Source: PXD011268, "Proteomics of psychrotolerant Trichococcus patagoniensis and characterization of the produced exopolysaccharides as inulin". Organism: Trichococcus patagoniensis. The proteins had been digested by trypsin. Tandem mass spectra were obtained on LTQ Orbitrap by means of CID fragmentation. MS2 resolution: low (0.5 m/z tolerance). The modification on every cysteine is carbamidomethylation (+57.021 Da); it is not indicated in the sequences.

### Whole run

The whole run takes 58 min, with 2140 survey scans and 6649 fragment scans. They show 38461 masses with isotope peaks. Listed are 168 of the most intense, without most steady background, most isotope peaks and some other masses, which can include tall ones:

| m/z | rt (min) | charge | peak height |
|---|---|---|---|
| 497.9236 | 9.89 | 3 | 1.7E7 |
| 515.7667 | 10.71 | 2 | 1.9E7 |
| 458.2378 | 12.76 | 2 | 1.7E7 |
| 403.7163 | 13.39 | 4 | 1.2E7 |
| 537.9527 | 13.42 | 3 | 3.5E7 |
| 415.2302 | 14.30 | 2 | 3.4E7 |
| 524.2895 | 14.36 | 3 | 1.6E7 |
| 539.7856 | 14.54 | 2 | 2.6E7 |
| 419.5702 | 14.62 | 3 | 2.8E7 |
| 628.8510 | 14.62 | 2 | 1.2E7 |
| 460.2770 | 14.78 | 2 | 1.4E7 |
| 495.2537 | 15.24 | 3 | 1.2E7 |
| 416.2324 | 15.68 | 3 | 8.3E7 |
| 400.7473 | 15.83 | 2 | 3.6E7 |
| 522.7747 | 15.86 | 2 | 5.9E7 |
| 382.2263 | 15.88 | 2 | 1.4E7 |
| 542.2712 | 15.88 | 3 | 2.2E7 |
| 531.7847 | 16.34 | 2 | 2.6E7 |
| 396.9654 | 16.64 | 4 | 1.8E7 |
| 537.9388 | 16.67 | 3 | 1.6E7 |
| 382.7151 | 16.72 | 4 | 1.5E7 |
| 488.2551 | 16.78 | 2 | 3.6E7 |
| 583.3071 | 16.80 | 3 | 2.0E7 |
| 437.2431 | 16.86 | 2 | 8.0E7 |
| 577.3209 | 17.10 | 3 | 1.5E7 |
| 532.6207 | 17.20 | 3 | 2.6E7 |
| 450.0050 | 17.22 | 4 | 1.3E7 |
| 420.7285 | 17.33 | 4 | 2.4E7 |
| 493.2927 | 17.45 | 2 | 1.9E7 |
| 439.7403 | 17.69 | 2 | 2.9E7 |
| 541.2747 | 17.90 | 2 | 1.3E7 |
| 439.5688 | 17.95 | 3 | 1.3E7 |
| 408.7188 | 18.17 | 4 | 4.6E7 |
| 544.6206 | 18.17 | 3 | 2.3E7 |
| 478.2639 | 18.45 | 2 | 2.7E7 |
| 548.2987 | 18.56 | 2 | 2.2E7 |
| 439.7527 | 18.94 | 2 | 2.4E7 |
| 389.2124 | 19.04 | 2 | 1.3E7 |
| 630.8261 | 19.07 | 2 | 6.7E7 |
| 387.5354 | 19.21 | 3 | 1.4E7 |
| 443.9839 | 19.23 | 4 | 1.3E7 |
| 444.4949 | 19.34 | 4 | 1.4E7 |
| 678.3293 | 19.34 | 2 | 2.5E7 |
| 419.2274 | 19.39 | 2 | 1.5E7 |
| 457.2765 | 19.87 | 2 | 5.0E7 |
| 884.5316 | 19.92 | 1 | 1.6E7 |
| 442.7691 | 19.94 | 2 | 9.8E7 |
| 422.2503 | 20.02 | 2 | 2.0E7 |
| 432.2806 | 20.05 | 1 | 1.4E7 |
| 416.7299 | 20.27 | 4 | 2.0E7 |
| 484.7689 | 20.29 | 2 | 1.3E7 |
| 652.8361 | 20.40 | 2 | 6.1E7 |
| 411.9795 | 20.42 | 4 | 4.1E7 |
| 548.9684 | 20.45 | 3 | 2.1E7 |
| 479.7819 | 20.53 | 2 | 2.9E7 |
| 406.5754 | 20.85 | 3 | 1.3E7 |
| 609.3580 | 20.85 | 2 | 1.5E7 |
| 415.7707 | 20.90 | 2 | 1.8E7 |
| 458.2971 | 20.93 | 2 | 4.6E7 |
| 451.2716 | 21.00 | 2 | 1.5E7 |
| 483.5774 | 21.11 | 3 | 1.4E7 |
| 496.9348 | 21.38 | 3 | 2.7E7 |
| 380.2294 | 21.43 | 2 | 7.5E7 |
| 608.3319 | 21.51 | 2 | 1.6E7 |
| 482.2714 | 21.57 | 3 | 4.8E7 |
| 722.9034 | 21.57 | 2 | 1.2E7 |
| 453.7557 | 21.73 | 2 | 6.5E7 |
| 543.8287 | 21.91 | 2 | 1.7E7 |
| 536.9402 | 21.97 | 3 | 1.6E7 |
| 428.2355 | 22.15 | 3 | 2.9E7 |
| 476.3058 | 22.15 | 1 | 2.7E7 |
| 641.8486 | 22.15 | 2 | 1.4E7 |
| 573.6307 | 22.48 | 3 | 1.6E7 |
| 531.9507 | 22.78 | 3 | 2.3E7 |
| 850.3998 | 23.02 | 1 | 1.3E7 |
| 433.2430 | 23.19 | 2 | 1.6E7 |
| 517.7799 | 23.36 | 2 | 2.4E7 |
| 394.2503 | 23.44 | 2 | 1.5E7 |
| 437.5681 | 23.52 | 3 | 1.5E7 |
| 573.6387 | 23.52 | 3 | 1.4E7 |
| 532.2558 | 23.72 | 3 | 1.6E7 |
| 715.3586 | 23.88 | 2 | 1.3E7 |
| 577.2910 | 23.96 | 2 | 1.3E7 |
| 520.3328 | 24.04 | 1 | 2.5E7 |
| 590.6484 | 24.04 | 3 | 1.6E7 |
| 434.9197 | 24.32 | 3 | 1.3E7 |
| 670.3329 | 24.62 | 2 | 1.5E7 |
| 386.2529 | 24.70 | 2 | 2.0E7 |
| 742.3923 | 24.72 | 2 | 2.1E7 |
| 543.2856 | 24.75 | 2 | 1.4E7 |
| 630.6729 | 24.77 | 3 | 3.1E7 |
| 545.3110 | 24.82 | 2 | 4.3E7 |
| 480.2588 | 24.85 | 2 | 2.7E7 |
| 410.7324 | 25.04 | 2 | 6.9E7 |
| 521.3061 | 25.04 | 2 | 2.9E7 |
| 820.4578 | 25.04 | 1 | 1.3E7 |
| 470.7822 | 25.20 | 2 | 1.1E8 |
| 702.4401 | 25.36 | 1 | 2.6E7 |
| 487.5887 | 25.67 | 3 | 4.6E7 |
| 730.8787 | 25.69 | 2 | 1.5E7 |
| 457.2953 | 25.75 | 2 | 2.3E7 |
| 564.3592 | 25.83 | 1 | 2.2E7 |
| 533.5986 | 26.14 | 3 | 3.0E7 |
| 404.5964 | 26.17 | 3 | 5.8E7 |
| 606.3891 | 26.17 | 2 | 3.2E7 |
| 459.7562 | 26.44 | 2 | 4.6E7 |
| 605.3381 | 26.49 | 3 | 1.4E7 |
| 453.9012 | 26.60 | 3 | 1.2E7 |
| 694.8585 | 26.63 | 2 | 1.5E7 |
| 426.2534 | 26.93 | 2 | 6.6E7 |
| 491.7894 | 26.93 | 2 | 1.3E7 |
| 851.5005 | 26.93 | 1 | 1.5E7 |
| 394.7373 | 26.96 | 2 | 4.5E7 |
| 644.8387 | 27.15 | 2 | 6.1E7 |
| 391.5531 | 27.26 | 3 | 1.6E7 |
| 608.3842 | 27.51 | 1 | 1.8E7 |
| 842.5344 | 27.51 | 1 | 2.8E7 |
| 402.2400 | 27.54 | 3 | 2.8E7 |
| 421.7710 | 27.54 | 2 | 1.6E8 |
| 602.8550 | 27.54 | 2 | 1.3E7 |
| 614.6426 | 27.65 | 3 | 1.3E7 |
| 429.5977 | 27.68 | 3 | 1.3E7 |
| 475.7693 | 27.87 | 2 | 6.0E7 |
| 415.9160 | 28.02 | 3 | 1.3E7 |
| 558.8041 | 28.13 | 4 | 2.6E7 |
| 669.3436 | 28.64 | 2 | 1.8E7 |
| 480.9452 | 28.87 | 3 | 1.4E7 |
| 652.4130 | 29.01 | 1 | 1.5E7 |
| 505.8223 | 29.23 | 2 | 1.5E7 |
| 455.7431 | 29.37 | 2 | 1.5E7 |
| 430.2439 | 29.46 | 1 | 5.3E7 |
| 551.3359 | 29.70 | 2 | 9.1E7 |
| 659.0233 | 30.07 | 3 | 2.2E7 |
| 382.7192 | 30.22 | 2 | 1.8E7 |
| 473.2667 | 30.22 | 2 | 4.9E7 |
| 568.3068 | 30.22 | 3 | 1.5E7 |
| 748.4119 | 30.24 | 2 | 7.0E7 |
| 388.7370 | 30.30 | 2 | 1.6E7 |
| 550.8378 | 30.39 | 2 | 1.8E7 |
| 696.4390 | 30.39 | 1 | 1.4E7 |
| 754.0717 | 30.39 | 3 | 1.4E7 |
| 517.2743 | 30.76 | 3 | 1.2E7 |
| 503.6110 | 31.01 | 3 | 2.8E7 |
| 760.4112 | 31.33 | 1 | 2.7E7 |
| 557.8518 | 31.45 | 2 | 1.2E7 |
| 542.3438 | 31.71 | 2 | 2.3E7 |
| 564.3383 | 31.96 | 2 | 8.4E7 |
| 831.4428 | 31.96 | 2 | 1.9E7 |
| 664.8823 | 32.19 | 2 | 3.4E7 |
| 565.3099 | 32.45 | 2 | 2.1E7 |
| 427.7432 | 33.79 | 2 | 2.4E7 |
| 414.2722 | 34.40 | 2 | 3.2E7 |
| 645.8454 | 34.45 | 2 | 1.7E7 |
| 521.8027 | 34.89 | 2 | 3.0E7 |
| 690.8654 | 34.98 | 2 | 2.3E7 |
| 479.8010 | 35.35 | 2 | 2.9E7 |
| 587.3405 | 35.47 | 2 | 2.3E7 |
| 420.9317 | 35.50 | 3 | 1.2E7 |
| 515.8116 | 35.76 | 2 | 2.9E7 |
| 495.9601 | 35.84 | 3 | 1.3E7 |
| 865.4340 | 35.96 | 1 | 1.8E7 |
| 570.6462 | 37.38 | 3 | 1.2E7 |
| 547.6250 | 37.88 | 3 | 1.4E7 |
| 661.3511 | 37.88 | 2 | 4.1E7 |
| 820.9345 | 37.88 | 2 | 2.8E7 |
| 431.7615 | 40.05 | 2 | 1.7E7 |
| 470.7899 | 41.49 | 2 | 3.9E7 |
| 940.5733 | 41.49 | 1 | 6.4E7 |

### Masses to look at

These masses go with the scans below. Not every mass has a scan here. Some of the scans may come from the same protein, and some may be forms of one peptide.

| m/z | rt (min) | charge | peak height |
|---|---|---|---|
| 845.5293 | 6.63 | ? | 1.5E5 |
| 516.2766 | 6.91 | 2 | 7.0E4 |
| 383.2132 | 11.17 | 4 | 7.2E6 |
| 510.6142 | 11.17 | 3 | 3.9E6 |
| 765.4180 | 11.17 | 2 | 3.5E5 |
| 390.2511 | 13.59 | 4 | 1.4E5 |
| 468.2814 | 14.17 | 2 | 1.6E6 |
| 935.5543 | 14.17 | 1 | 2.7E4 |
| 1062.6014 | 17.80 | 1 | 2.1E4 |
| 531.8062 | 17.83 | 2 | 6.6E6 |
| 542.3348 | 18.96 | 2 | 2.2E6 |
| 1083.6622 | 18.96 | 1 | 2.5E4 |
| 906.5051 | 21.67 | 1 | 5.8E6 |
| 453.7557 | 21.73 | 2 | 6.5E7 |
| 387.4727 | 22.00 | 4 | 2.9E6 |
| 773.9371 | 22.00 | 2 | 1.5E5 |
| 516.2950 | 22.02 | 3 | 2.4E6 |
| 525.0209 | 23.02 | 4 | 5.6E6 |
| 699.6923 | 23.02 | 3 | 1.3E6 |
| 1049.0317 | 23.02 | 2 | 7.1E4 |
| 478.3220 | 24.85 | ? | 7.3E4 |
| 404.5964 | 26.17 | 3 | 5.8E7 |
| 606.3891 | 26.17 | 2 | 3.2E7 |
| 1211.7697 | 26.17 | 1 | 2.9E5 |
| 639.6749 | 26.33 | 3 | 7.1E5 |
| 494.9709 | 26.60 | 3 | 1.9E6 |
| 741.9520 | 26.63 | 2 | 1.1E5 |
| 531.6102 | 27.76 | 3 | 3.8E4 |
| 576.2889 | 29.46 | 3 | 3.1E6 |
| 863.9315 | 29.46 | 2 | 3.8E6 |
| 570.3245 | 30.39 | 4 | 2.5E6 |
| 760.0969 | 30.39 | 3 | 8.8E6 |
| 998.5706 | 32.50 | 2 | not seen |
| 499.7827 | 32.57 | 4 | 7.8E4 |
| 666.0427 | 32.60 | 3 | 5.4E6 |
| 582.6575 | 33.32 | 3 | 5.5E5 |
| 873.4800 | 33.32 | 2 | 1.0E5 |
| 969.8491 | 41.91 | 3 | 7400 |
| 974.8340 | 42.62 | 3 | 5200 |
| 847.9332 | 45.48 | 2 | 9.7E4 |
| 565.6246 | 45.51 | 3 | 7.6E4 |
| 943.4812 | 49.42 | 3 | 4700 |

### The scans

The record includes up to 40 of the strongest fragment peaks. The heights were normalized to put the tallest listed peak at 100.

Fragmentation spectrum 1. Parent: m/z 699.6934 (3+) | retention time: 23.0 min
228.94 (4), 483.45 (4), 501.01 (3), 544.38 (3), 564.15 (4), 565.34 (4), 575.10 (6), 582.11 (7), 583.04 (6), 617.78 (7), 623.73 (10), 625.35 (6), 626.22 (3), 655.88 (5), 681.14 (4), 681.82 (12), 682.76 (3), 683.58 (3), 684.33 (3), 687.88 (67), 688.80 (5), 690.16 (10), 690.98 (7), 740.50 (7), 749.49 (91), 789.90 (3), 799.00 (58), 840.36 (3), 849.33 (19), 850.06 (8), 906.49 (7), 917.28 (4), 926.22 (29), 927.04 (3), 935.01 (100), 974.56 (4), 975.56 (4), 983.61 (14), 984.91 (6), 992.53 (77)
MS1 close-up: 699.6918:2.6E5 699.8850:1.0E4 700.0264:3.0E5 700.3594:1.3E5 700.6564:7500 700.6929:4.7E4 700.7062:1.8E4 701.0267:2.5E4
Peptide call: IDGNTVTFTRPNEEKFTK [confident, 99%]
From: Large ribosomal subunit protein uL6 (rplF, A0A2T5IP81)
Identified fragments: 935.01 -> y16++, 749.49 -> y12++, 992.53 -> y8+, 799.00 -> y13++, 849.33 -> y14++, 983.61 -> y17-H2O++, 623.73 -> y16+++, 690.16 -> y11-H2O++, 906.49 -> y15++, 575.10 -> y9++, 625.35 -> y10++, 974.56 -> y8-H2O+, 228.94 -> b2+, 684.33 -> b7-NH3+

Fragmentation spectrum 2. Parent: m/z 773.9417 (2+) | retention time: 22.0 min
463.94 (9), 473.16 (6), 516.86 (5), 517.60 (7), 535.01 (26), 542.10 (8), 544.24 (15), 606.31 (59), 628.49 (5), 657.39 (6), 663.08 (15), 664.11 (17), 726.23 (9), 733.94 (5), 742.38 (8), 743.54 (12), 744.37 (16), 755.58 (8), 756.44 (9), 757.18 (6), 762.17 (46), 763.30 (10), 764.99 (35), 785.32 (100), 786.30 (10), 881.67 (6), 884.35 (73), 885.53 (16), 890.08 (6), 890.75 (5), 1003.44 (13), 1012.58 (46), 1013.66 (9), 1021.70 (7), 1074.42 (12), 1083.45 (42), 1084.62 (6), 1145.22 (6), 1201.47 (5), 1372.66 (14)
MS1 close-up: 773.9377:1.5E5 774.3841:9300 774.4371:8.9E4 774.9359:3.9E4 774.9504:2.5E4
Peptide call: GYDKAKVGALAANIR [confident, 99%]
From: Large ribosomal subunit protein uL6 (rplF, A0A2T5IP81)
Identified fragments: 785.32 -> y8+, 884.35 -> y9+, 606.31 -> y12++, 1012.58 -> y10+, 762.17 -> b7+, 1083.45 -> y11+, 764.99 -> parent-H2O++, 535.01 -> b5+, 664.11 -> y13++, 885.53 -> y9+ iso1, 744.37 -> b7-H2O+, 544.24 -> y5+, 663.08 -> b6+, 1372.66 -> b14+, 1003.44 -> b10+, 1074.42 -> b11+, 786.30 -> y8+ iso1, 763.30 -> b7+ iso1, 463.94 -> b4+, 1013.66 -> y10+ iso1, 542.10 -> y11++, 890.08 -> b9+, 1084.62 -> y11+ iso1, 473.16 -> y4+, 1145.22 -> b12+, 657.39 -> y6+

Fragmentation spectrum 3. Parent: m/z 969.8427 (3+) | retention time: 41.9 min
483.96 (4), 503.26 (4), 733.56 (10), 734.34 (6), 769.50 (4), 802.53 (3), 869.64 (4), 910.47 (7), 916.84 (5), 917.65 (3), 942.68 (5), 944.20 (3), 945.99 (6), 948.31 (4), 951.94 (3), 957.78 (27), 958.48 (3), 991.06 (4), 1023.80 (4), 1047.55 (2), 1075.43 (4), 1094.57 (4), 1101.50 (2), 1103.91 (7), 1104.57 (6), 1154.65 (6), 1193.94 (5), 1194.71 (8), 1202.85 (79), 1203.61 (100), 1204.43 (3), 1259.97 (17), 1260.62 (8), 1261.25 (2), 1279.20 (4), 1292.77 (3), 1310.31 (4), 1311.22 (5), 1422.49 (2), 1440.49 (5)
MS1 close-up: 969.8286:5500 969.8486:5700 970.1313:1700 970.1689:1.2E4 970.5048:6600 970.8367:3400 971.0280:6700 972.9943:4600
Peptide call: ASQTNPTGGILEEAAPIHVSN(deam)IM(ox)LIDAK [possible, 55%] / ASQTNPTGGILEEAAPIHVSNIM(ox)LIDAK isolated at M+1 [unlikely, 20%]
The extra dalton could be deamidation or an isotope peak.
From: Large ribosomal subunit protein uL24 (rplX, A0A2T5IP82), if the peptide is right
Identified fragments (best match): 1203.61 -> y23++, 1260.62 -> y24++, 910.47 -> b10-NH3+, 1104.57 -> y21++, 1311.22 -> y25++, 769.50 -> b16++, 991.06 -> y18++, 802.53 -> y7-NH3+, 944.20 -> b19++, 1047.55 -> y19++, 1101.50 -> b22++

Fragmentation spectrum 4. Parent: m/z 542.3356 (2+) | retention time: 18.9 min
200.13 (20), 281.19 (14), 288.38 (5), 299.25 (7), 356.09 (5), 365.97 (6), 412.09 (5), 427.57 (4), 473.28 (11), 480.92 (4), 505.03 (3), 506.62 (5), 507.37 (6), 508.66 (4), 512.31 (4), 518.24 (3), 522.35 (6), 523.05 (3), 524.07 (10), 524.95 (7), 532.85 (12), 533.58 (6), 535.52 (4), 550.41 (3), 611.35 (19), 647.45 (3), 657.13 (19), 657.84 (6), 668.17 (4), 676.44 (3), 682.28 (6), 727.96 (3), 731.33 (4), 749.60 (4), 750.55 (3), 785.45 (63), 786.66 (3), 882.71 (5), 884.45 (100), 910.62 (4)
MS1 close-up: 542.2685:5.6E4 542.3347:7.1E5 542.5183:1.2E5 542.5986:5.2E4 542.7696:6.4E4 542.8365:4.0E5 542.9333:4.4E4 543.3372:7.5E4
Relative to scan 2, the neutral mass is about 463.21 Da lighter. Recurring here: scan 2's y4+, y6+, y8+ and y9+. Shifted by that mass: scan 2's b6+ to 200.13 (b2+ here), b7+ to 299.25 (b3+ here), b11+ to 611.35 (b7+ here), b12+ to 682.28 (b8+ here).
Peptide call: AKVGALAANIR [confident, 99%]
From: Large ribosomal subunit protein uL6 (rplF, A0A2T5IP81)
Identified fragments: 884.45 -> y9+, 785.45 -> y8+, 200.13 -> b2+, 611.35 -> b7+, 657.13 -> y6+, 281.19 -> b3-H2O+, 473.28 -> y4+, 299.25 -> b3+, 522.35 -> b6-H2O+, 682.28 -> b8+, 288.38 -> y2+, 356.09 -> b4+, 512.31 -> a6+

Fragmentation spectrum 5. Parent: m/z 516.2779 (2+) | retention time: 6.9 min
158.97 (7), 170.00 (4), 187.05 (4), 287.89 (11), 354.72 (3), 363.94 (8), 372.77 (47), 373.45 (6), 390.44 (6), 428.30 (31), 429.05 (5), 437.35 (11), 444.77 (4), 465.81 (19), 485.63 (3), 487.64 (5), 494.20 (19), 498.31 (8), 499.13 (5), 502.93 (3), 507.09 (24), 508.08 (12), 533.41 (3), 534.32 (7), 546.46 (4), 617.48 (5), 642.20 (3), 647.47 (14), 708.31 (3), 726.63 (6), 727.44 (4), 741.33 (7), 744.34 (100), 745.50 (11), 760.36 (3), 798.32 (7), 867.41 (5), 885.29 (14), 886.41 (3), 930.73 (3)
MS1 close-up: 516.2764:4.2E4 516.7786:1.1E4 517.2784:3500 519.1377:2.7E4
Peptide call: TGEPTRVGSK [confident, 99%]
From: Large ribosomal subunit protein uL24 (rplX, A0A2T5IP82)
Identified fragments: 744.34 -> y7+, 372.77 -> y7++, 428.30 -> y8-H2O++, 507.09 -> parent-H2O++, 465.81 -> y9++, 885.29 -> b9+, 647.47 -> y6+, 287.89 -> b3+, 437.35 -> y8++, 745.50 -> y7+ iso1, 741.33 -> b7+, 158.97 -> b2+, 798.32 -> b8+, 867.41 -> b9-H2O+, 642.20 -> b6+, 886.41 -> b9+ iso1

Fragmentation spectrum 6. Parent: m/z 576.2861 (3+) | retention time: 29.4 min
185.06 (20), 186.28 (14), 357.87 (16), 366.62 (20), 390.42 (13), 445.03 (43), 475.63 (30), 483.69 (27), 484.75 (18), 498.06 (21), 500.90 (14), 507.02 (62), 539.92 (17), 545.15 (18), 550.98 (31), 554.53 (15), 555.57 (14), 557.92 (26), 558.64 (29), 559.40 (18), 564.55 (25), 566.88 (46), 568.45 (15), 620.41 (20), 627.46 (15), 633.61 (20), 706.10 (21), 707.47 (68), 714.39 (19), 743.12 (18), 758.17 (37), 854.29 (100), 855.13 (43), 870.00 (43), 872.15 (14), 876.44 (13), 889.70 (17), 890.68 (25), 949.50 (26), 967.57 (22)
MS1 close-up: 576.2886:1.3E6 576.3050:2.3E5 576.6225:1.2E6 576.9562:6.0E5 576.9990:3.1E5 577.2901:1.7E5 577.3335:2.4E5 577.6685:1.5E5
Peptide call: ALVNNM(ox)VVGVSEGFM(ox)K [probable, 90%]
From: Large ribosomal subunit protein uL6 (rplF, A0A2T5IP81)
Identified fragments: 507.02 -> b10++, 870.00 -> y8+, 758.17 -> b7+, 550.98 -> b11++, 498.06 -> y4+, 185.06 -> b2+

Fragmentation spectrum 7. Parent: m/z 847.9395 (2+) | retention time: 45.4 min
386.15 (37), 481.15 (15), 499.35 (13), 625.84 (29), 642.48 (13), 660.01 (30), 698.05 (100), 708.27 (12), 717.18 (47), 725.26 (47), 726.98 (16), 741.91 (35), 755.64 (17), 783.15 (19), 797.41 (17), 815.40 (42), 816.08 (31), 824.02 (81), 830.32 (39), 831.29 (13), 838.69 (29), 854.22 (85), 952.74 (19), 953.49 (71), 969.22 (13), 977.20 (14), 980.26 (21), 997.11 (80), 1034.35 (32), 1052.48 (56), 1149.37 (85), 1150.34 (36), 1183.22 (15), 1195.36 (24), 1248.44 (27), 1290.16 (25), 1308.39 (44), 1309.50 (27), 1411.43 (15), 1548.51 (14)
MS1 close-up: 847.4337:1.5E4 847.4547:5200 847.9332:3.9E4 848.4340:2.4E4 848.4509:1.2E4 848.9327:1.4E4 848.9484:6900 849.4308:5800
Peptide call: ALVNNMVVGVSEGFMK [confident, 99%]
From: Large ribosomal subunit protein uL6 (rplF, A0A2T5IP81)
Identified fragments: 698.05 -> y6+, 854.22 -> y8+, 997.11 -> b10+, 953.49 -> y9+, 1052.48 -> y10+, 725.26 -> b7-NH3+, 741.91 -> b7+, 838.69 -> parent-H2O++, 1195.36 -> b12-H2O+, 980.26 -> b10-NH3+, 755.64 -> y14++, 797.41 -> y7+, 1411.43 -> y13+, 1183.22 -> y11+, 1548.51 -> b15+

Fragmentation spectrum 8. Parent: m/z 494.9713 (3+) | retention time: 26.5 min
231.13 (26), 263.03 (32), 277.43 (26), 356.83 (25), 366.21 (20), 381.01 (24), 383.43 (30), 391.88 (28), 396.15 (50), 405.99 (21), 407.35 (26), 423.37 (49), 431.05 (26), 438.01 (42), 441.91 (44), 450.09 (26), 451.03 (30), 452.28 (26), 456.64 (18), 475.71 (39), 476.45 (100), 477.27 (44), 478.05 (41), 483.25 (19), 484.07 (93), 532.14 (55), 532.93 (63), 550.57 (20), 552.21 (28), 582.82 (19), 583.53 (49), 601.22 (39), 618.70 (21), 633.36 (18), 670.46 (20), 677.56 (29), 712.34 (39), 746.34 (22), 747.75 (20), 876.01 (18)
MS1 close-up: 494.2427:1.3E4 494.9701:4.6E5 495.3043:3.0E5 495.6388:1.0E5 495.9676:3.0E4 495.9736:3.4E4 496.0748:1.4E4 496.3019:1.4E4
Peptide call: DRVIVEGINIVKK [probable, 85%]
From: Large ribosomal subunit protein uL24 (rplX, A0A2T5IP82)
Identified fragments: 484.07 -> b4+, 441.91 -> b8++, 712.34 -> b6+, 601.22 -> y5+, 451.03 -> y8++, 356.83 -> b6++, 456.64 -> y12+++

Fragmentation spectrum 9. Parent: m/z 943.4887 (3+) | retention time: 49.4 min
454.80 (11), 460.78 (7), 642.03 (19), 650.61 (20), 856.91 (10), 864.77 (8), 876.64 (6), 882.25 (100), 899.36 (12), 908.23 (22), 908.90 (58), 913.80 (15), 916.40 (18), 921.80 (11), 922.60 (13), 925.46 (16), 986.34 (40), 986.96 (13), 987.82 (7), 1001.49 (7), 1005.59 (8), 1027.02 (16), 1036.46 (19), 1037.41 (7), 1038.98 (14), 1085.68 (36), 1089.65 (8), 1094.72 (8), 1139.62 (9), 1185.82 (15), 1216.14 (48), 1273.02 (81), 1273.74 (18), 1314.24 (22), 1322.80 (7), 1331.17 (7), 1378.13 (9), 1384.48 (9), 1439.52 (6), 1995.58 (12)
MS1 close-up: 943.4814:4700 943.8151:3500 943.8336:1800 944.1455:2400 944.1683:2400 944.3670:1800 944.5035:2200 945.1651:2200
Peptide call: ALVNNM(ox)VVGVSEGFM(ox)KELDLVGVGYR [probable, 90%]
From: Large ribosomal subunit protein uL6 (rplF, A0A2T5IP81)
Identified fragments: 882.25 -> y24+++, 1273.02 -> y23++, 908.90 -> y16++, 1216.14 -> y22++, 986.34 -> y18++, 1085.68 -> y20++, 650.61 -> y6+, 1036.46 -> y19++, 1027.02 -> y19-H2O++, 899.36 -> y16-H2O++, 1139.62 -> b21++, 864.77 -> y15++, 1322.80 -> y24++

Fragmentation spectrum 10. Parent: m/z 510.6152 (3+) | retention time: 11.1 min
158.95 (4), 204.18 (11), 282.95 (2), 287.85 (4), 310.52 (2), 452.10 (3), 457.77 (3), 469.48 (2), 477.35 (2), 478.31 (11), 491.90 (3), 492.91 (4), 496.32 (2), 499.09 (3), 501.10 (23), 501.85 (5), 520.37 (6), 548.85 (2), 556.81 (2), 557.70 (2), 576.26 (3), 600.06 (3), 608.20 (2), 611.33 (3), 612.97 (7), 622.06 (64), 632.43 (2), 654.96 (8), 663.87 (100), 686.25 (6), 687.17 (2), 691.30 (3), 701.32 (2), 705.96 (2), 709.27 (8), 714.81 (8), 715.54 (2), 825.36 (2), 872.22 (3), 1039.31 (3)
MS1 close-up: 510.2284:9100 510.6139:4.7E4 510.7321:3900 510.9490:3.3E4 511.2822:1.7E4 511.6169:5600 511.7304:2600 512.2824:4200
Against scan 5, this peptide measures about 498.28 Da heavier. Recurring here: scan 5's b2+ and b3+. Moved by the same mass, divided by the ion's charge: scan 5's y7++ to 622.06 (y12++ here), y8++ to 686.25 (y13++ here), y9++ to 714.81 (y14++ here).
Peptide call: TGEPTRVGSKVVDGK [probable, 90%]
From: Large ribosomal subunit protein uL24 (rplX, A0A2T5IP82)
Identified fragments: 663.87 -> b13++, 622.06 -> y12++, 204.18 -> y2+, 654.96 -> b13-H2O++, 714.81 -> y14++, 686.25 -> y13++, 158.95 -> b2+, 287.85 -> b3+, 556.81 -> b11++

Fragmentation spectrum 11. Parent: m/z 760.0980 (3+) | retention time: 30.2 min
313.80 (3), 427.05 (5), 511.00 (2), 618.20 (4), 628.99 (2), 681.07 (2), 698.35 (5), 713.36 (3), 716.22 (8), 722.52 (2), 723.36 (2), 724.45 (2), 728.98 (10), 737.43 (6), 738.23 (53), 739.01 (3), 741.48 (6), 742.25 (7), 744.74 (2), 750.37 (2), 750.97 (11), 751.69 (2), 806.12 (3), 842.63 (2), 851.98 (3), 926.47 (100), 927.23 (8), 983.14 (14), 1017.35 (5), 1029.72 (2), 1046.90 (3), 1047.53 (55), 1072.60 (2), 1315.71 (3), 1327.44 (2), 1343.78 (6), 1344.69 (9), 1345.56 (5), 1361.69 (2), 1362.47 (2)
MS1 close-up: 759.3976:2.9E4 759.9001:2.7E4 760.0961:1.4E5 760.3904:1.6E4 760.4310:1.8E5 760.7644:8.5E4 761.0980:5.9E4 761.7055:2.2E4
Peptide call: AIEIPAGVTVTQQGNAVTVKGPK [probable, 90%]
From: Large ribosomal subunit protein uL6 (rplF, A0A2T5IP81)
Identified fragments: 926.47 -> y19++, 1047.53 -> y21++, 983.14 -> y20++, 750.97 -> b8+, 427.05 -> b4+, 313.80 -> b3+, 628.99 -> y6+, 842.63 -> y17++, 1327.44 -> y13+

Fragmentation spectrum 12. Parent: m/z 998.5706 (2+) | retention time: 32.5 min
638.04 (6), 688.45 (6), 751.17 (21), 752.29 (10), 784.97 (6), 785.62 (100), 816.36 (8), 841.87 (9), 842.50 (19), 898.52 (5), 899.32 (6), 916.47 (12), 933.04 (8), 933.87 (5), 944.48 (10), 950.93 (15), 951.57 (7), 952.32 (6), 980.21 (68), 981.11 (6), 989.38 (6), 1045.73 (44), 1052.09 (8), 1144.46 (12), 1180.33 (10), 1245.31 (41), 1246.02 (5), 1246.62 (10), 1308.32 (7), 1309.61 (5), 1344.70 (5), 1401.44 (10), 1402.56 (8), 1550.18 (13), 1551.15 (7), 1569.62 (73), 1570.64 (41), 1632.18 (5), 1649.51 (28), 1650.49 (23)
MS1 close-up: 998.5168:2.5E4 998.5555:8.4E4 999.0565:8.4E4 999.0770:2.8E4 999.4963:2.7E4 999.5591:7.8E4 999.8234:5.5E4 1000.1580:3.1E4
Against scan 11, this peptide measures about 282.15 Da lighter. Recurring here: that scan's b8+. Shifted by that mass, divided by the ion's charge: that scan's y13+ to 1045.73 (y10+ here), y19++ to 785.62 (y16++ here), y20++ to 841.87 (y17++ here).
Peptide call: AIEIPAGVTVTQQGNAVTVK [probable, 90%]
From: Large ribosomal subunit protein uL6 (rplF, A0A2T5IP81)
Identified fragments: 785.62 -> y16++, 1569.62 -> y16+, 1045.73 -> y10+, 1245.31 -> y12+, 1570.64 -> y16+ iso1, 1649.51 -> b17+, 1650.49 -> b17+ iso1, 751.17 -> b8+, 1144.46 -> y11+, 1401.44 -> y14+, 1180.33 -> b12+, 752.29 -> b8+ iso1, 944.48 -> y9+, 841.87 -> y17++, 1402.56 -> y14+ iso1, 816.36 -> y8+, 1308.32 -> b13+, 989.38 -> parent-H2O++, 1344.70 -> y13+

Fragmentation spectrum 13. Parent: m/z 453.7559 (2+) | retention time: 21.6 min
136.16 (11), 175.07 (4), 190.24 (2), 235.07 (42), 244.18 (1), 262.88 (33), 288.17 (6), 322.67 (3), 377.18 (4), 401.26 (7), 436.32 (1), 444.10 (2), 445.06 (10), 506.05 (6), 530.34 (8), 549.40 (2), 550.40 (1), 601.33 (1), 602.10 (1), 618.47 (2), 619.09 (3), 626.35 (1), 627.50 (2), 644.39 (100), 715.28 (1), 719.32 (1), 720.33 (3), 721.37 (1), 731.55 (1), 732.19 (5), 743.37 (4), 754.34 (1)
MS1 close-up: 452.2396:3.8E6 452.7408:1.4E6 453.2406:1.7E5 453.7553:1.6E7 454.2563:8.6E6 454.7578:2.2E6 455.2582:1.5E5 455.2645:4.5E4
Peptide call: YVNEIIR [confident, 99%]
From: Large ribosomal subunit protein uL6 (rplF, A0A2T5IP81)
Identified fragments: 644.39 -> y5+, 235.07 -> a2+, 262.88 -> b2+, 530.34 -> y4+, 401.26 -> y3+, 288.17 -> y2+, 506.05 -> b4+, 732.19 -> b6+, 377.18 -> b3+, 175.07 -> y1+, 743.37 -> y6+, 619.09 -> b5+, 322.67 -> y5++

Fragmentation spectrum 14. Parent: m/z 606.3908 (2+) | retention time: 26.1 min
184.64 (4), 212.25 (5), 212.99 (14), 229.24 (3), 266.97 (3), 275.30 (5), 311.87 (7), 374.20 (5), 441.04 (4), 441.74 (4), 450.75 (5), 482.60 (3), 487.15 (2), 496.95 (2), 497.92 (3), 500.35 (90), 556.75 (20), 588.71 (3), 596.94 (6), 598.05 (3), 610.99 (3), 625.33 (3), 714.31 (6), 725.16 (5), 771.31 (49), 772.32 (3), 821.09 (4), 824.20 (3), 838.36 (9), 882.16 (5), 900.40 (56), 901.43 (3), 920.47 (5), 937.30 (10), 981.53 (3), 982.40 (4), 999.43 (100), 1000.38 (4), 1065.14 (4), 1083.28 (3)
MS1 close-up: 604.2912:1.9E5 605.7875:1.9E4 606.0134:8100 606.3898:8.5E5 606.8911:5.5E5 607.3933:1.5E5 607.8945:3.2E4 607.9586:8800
Compared with scan 8, the neutral mass is about 271.13 Da lighter. Shared peaks include scan 8's y8++. Shifted by that mass: that scan's b4+ to 212.99 (b2+ here), b6+ to 441.04 (b4+ here).
Peptide call: VIVEGINIVKK [confident, 99%]
From: Large ribosomal subunit protein uL24 (rplX, A0A2T5IP82)
Identified fragments: 999.43 -> y9+, 500.35 -> y9++, 900.40 -> y8+, 771.31 -> y7+, 556.75 -> y10++, 212.99 -> b2+, 937.30 -> b9+, 838.36 -> b8+, 311.87 -> b3+, 714.31 -> y6+, 374.20 -> y3+, 725.16 -> b7+, 450.75 -> y8++, 920.47 -> b9-NH3+, 1000.38 -> y9+ iso1, 441.04 -> b4+, 982.40 -> y9-NH3+, 901.43 -> y8+ iso1, 772.32 -> y7+ iso1, 981.53 -> y9-H2O+, 487.15 -> y4+

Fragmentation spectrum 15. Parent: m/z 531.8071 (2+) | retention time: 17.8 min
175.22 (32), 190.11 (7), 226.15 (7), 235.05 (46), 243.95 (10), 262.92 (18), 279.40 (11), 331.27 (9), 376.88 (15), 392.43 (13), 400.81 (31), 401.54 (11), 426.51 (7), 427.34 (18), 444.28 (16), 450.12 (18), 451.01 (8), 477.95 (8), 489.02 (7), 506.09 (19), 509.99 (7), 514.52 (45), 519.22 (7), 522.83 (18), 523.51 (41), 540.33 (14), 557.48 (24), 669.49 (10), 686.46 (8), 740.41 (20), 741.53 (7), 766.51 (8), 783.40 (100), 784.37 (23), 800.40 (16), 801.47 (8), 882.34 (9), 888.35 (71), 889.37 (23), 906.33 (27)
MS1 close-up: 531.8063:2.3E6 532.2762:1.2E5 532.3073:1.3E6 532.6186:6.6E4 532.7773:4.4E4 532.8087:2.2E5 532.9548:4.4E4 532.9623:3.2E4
Against scan 13, this peptide measures about 156.10 Da heavier. Shared peaks include that scan's b2+, b3+, b4+ and y1+. Shifted by that mass: that scan's b6+ to 888.35 (b7+ here), y2+ to 444.28 (y3+ here), y3+ to 557.48 (y4+ here), y4+ to 686.46 (y5+ here), y5+ to 800.40 (y6+ here).
Peptide call: YVNEIIRR [confident, 99%]
From: Large ribosomal subunit protein uL6 (rplF, A0A2T5IP81)
Identified fragments: 783.40 -> y6-NH3+, 888.35 -> b7+, 235.05 -> a2+, 523.51 -> parent-NH3++, 175.22 -> y1+, 400.81 -> y6++, 557.48 -> y4+, 784.37 -> y6-NH3+ iso1, 889.37 -> b7+ iso1, 506.09 -> b4+, 522.83 -> parent-H2O++, 262.92 -> b2+, 450.12 -> y7++, 800.40 -> y6+, 444.28 -> y3+, 376.88 -> b3+, 540.33 -> y4-NH3+, 279.40 -> y4++, 331.27 -> y2+, 882.34 -> y7-NH3+, 686.46 -> y5+, 801.47 -> y6+ iso1, 489.02 -> b4-NH3+

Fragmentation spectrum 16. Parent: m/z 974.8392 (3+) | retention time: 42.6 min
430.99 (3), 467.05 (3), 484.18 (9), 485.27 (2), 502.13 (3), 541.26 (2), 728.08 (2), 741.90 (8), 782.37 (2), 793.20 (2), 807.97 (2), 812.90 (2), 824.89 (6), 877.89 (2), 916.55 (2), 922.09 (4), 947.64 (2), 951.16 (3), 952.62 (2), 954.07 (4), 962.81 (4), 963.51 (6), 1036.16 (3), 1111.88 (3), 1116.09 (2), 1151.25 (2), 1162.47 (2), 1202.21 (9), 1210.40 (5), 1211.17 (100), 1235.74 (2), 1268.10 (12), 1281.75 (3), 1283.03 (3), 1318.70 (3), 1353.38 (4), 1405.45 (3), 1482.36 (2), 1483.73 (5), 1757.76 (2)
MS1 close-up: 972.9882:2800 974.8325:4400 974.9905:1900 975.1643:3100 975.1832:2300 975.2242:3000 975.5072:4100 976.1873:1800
Peptide call: ASQTNPTGGILEEAAPIHVSNIM(diox)LIDAK [unlikely, 35%]
From: Large ribosomal subunit protein uL24 (rplX, A0A2T5IP82), if the peptide is right
Identified fragments: 1211.17 -> y23++, 1268.10 -> y24++, 1202.21 -> y23-H2O++, 484.18 -> b5-H2O+, 1353.38 -> b26++, 502.13 -> b5+, 1318.70 -> y25++, 951.16 -> y27+++, 812.90 -> y15++, 807.97 -> y23+++, 485.27 -> b5-H2O+ iso1

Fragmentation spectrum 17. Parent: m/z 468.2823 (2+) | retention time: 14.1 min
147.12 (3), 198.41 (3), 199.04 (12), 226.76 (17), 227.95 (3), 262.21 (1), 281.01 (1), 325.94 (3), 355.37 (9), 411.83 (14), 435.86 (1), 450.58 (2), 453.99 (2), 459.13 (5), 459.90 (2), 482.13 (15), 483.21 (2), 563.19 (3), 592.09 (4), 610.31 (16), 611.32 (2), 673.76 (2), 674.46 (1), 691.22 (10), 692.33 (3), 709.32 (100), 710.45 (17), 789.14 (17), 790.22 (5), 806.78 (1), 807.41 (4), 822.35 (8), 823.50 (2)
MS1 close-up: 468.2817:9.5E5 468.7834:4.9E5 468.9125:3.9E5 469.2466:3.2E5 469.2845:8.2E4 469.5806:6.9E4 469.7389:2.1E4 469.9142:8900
Peptide call: IIVKGYDK [confident, 99%]
From: Large ribosomal subunit protein uL6 (rplF, A0A2T5IP81)
Identified fragments: 709.32 -> y6+, 789.14 -> b7+, 710.45 -> y6+ iso1, 610.31 -> y5+, 482.13 -> y4+, 411.83 -> y7++, 199.04 -> a2+, 691.22 -> y6-H2O+, 355.37 -> y6++, 822.35 -> y7+, 790.22 -> b7+ iso1, 459.13 -> parent-H2O++, 592.09 -> y5-H2O+, 325.94 -> b3+, 147.12 -> y1+, 611.32 -> y5+ iso1, 823.50 -> y7+ iso1, 483.21 -> y4+ iso1

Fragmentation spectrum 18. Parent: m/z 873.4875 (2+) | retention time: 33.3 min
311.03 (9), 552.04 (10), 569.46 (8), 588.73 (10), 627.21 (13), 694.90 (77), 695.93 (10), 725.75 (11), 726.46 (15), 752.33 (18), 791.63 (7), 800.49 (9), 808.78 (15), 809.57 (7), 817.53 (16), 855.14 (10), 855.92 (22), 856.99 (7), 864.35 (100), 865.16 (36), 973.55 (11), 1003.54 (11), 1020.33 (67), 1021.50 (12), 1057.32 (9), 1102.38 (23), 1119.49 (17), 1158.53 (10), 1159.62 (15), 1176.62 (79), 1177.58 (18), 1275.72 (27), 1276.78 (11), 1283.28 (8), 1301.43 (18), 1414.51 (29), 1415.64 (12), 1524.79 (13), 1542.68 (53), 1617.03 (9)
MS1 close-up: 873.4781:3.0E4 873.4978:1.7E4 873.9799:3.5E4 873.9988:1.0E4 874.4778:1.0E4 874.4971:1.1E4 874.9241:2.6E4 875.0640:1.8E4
Peptide call: ELDLVGVGYRAQLQGK [confident, 99%]
From: Large ribosomal subunit protein uL6 (rplF, A0A2T5IP81)
Identified fragments: 864.35 -> parent-H2O++, 1176.62 -> y11+, 694.90 -> y13++, 1020.33 -> y9+, 1542.68 -> b14+, 1414.51 -> b13+, 1275.72 -> y12+, 1102.38 -> b10+, 1301.43 -> b12+, 1177.58 -> y11+ iso1, 752.33 -> y14++, 1119.49 -> y10+, 1159.62 -> y11-NH3+, 808.78 -> y15++, 726.46 -> b7+, 1524.79 -> b14-H2O+, 627.21 -> b6+, 1415.64 -> b13+ iso1, 1021.50 -> y9+ iso1, 1003.54 -> y9-NH3+, 1276.78 -> y12+ iso1, 588.73 -> y11++, 1158.53 -> y11-H2O+, 800.49 -> y7+, 1283.28 -> b12-H2O+

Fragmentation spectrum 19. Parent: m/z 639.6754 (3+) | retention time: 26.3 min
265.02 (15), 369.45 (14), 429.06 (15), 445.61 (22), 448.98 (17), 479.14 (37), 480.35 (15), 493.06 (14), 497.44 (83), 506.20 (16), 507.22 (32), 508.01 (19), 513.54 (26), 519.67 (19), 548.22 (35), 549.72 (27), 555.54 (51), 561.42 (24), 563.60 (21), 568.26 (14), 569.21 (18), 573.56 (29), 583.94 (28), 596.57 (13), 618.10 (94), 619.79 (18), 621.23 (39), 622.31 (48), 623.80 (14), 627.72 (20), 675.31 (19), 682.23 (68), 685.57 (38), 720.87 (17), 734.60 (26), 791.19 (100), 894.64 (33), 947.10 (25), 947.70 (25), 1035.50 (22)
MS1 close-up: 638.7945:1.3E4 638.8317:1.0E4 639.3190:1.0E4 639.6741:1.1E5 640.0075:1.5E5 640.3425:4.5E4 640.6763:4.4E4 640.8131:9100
Peptide call: unassigned

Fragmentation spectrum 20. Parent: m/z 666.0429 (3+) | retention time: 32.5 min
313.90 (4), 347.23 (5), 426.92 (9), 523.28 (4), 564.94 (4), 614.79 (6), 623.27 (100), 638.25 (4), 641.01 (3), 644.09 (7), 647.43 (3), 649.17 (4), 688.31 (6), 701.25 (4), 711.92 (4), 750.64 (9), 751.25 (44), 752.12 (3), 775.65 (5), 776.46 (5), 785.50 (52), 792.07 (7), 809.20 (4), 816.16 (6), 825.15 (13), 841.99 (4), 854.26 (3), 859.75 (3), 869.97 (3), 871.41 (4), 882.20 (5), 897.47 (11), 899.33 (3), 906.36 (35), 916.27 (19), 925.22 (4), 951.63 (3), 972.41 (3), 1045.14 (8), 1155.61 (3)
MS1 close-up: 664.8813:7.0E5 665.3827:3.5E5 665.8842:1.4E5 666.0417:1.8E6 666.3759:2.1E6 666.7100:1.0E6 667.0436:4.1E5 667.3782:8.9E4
The same neutral mass as scan 12, in a different charge state and at about the same time. Recurring here: scan 12's b8+, y16++ and y17++.
Peptide call: AIEIPAGVTVTQQGNAVTVK [probable, 90%]
From: Large ribosomal subunit protein uL6 (rplF, A0A2T5IP81)
Identified fragments: 623.27 -> y12++, 785.50 -> y16++, 751.25 -> b8+, 906.36 -> y18++, 916.27 -> b19-H2O++, 825.15 -> b17++, 897.47 -> y18-H2O++, 426.92 -> b4+, 688.31 -> y7+, 523.28 -> y10++, 841.99 -> y17++, 701.25 -> y14++, 313.90 -> b3+, 752.12 -> b8+ iso1

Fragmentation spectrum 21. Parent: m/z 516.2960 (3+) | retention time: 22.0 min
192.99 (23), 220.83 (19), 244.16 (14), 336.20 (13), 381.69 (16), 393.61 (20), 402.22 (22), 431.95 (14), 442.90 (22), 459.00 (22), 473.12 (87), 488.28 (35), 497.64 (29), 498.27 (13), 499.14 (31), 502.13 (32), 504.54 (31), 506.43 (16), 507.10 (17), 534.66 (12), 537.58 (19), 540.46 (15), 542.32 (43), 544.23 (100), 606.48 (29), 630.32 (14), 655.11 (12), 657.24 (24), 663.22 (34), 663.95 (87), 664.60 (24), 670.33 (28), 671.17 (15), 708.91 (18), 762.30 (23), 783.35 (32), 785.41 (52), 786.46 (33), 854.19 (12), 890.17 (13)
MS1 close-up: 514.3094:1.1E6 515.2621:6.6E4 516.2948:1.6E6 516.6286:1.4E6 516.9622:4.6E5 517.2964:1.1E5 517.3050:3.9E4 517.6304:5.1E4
The same neutral mass as scan 2, at another charge and at about the same time. Shared peaks include scan 2's b7+, y4+, y5+, y6+, y8+, y11++, y12++ and y13++.
Peptide call: GYDKAKVGALAANIR [confident, 99%]
From: Large ribosomal subunit protein uL6 (rplF, A0A2T5IP81)
Identified fragments: 544.23 -> y5+, 473.12 -> y4+, 663.95 -> y13++, 785.41 -> y8+, 542.32 -> y11++, 663.22 -> b6+, 786.46 -> y8+ iso1, 502.13 -> b10++, 606.48 -> y12++, 657.24 -> y6+, 192.99 -> a2+, 762.30 -> b7+, 402.22 -> y3+, 442.90 -> y9++ or y13+++, 393.61 -> y8++, 220.83 -> b2+, 537.58 -> b11++, 507.10 -> y10++ or a5+, 381.69 -> b7++, 630.32 -> b13++, 336.20 -> b3+

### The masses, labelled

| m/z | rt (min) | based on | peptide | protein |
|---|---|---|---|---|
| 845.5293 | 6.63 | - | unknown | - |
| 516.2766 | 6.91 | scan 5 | TGEPTRVGSK | rplX |
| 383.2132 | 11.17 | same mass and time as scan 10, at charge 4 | TGEPTRVGSKVVDGK | rplX |
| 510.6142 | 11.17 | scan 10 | TGEPTRVGSKVVDGK | rplX |
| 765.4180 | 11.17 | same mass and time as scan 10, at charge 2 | TGEPTRVGSKVVDGK | rplX |
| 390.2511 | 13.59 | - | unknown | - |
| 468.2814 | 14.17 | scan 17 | IIVKGYDK | rplF |
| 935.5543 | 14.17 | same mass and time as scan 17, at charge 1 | IIVKGYDK | rplF |
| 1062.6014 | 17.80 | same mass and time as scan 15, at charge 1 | YVNEIIRR | rplF |
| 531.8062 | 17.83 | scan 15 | YVNEIIRR | rplF |
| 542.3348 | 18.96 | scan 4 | AKVGALAANIR | rplF |
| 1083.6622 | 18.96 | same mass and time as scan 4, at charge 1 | AKVGALAANIR | rplF |
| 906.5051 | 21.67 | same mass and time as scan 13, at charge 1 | YVNEIIR | rplF |
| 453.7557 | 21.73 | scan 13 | YVNEIIR | rplF |
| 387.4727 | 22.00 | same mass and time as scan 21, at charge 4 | GYDKAKVGALAANIR | rplF |
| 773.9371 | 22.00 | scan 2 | GYDKAKVGALAANIR | rplF |
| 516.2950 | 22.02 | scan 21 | GYDKAKVGALAANIR | rplF |
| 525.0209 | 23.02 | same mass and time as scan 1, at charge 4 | IDGNTVTFTRPNEEKFTK | rplF |
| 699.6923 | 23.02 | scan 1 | IDGNTVTFTRPNEEKFTK | rplF |
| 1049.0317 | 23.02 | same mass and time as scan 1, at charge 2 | IDGNTVTFTRPNEEKFTK | rplF |
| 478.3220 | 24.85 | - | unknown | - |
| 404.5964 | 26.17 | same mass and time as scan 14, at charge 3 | VIVEGINIVKK | rplX |
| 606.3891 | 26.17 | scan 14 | VIVEGINIVKK | rplX |
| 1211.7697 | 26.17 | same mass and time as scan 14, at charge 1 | VIVEGINIVKK | rplX |
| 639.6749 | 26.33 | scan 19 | unknown | - |
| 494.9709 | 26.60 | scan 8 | DRVIVEGINIVKK | rplX |
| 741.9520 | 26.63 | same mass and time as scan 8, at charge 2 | DRVIVEGINIVKK | rplX |
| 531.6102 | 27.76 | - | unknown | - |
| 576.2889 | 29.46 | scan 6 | ALVNNM(ox)VVGVSEGFM(ox)K | rplF |
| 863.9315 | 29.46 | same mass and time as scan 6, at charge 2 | ALVNNM(ox)VVGVSEGFM(ox)K | rplF |
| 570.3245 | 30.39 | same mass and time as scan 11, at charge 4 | AIEIPAGVTVTQQGNAVTVKGPK | rplF |
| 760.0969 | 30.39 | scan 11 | AIEIPAGVTVTQQGNAVTVKGPK | rplF |
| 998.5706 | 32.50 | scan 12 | AIEIPAGVTVTQQGNAVTVK | rplF |
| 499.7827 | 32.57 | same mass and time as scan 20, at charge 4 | AIEIPAGVTVTQQGNAVTVK | rplF |
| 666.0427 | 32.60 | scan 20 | AIEIPAGVTVTQQGNAVTVK | rplF |
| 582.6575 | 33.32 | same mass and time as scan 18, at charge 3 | ELDLVGVGYRAQLQGK | rplF |
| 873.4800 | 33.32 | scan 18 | ELDLVGVGYRAQLQGK | rplF |
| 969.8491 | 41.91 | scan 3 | ASQTNPTGGILEEAAPIHVSN(deam)IM(ox)LIDAK (uncertain) | rplX, if the peptide is right |
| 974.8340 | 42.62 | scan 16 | ASQTNPTGGILEEAAPIHVSNIM(diox)LIDAK (only a guess) | rplX, if the peptide is right |
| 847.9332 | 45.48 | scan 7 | ALVNNMVVGVSEGFMK | rplF |
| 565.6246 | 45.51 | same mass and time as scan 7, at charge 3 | ALVNNMVVGVSEGFMK | rplF |
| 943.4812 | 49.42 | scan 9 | ALVNNM(ox)VVGVSEGFM(ox)KELDLVGVGYR | rplF |

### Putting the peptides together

- Scans 1, 2, 4, 6, 7, 9, 11, 12, 13, 15, 17, 18, 20 and 21: 11 peptides of Large ribosomal subunit protein uL6 (rplF, A0A2T5IP81). These scans cover residues 8-30, 45-62, 70-101, 131-149 and 164-171 of its 178 residues.
- Scans 5, 8, 10 and 14: 4 peptides of Large ribosomal subunit protein uL24 (rplX, A0A2T5IP82). These scans cover residues 31-43 and 75-89 of its 102 residues. Scans 3 and 16 may belong here too.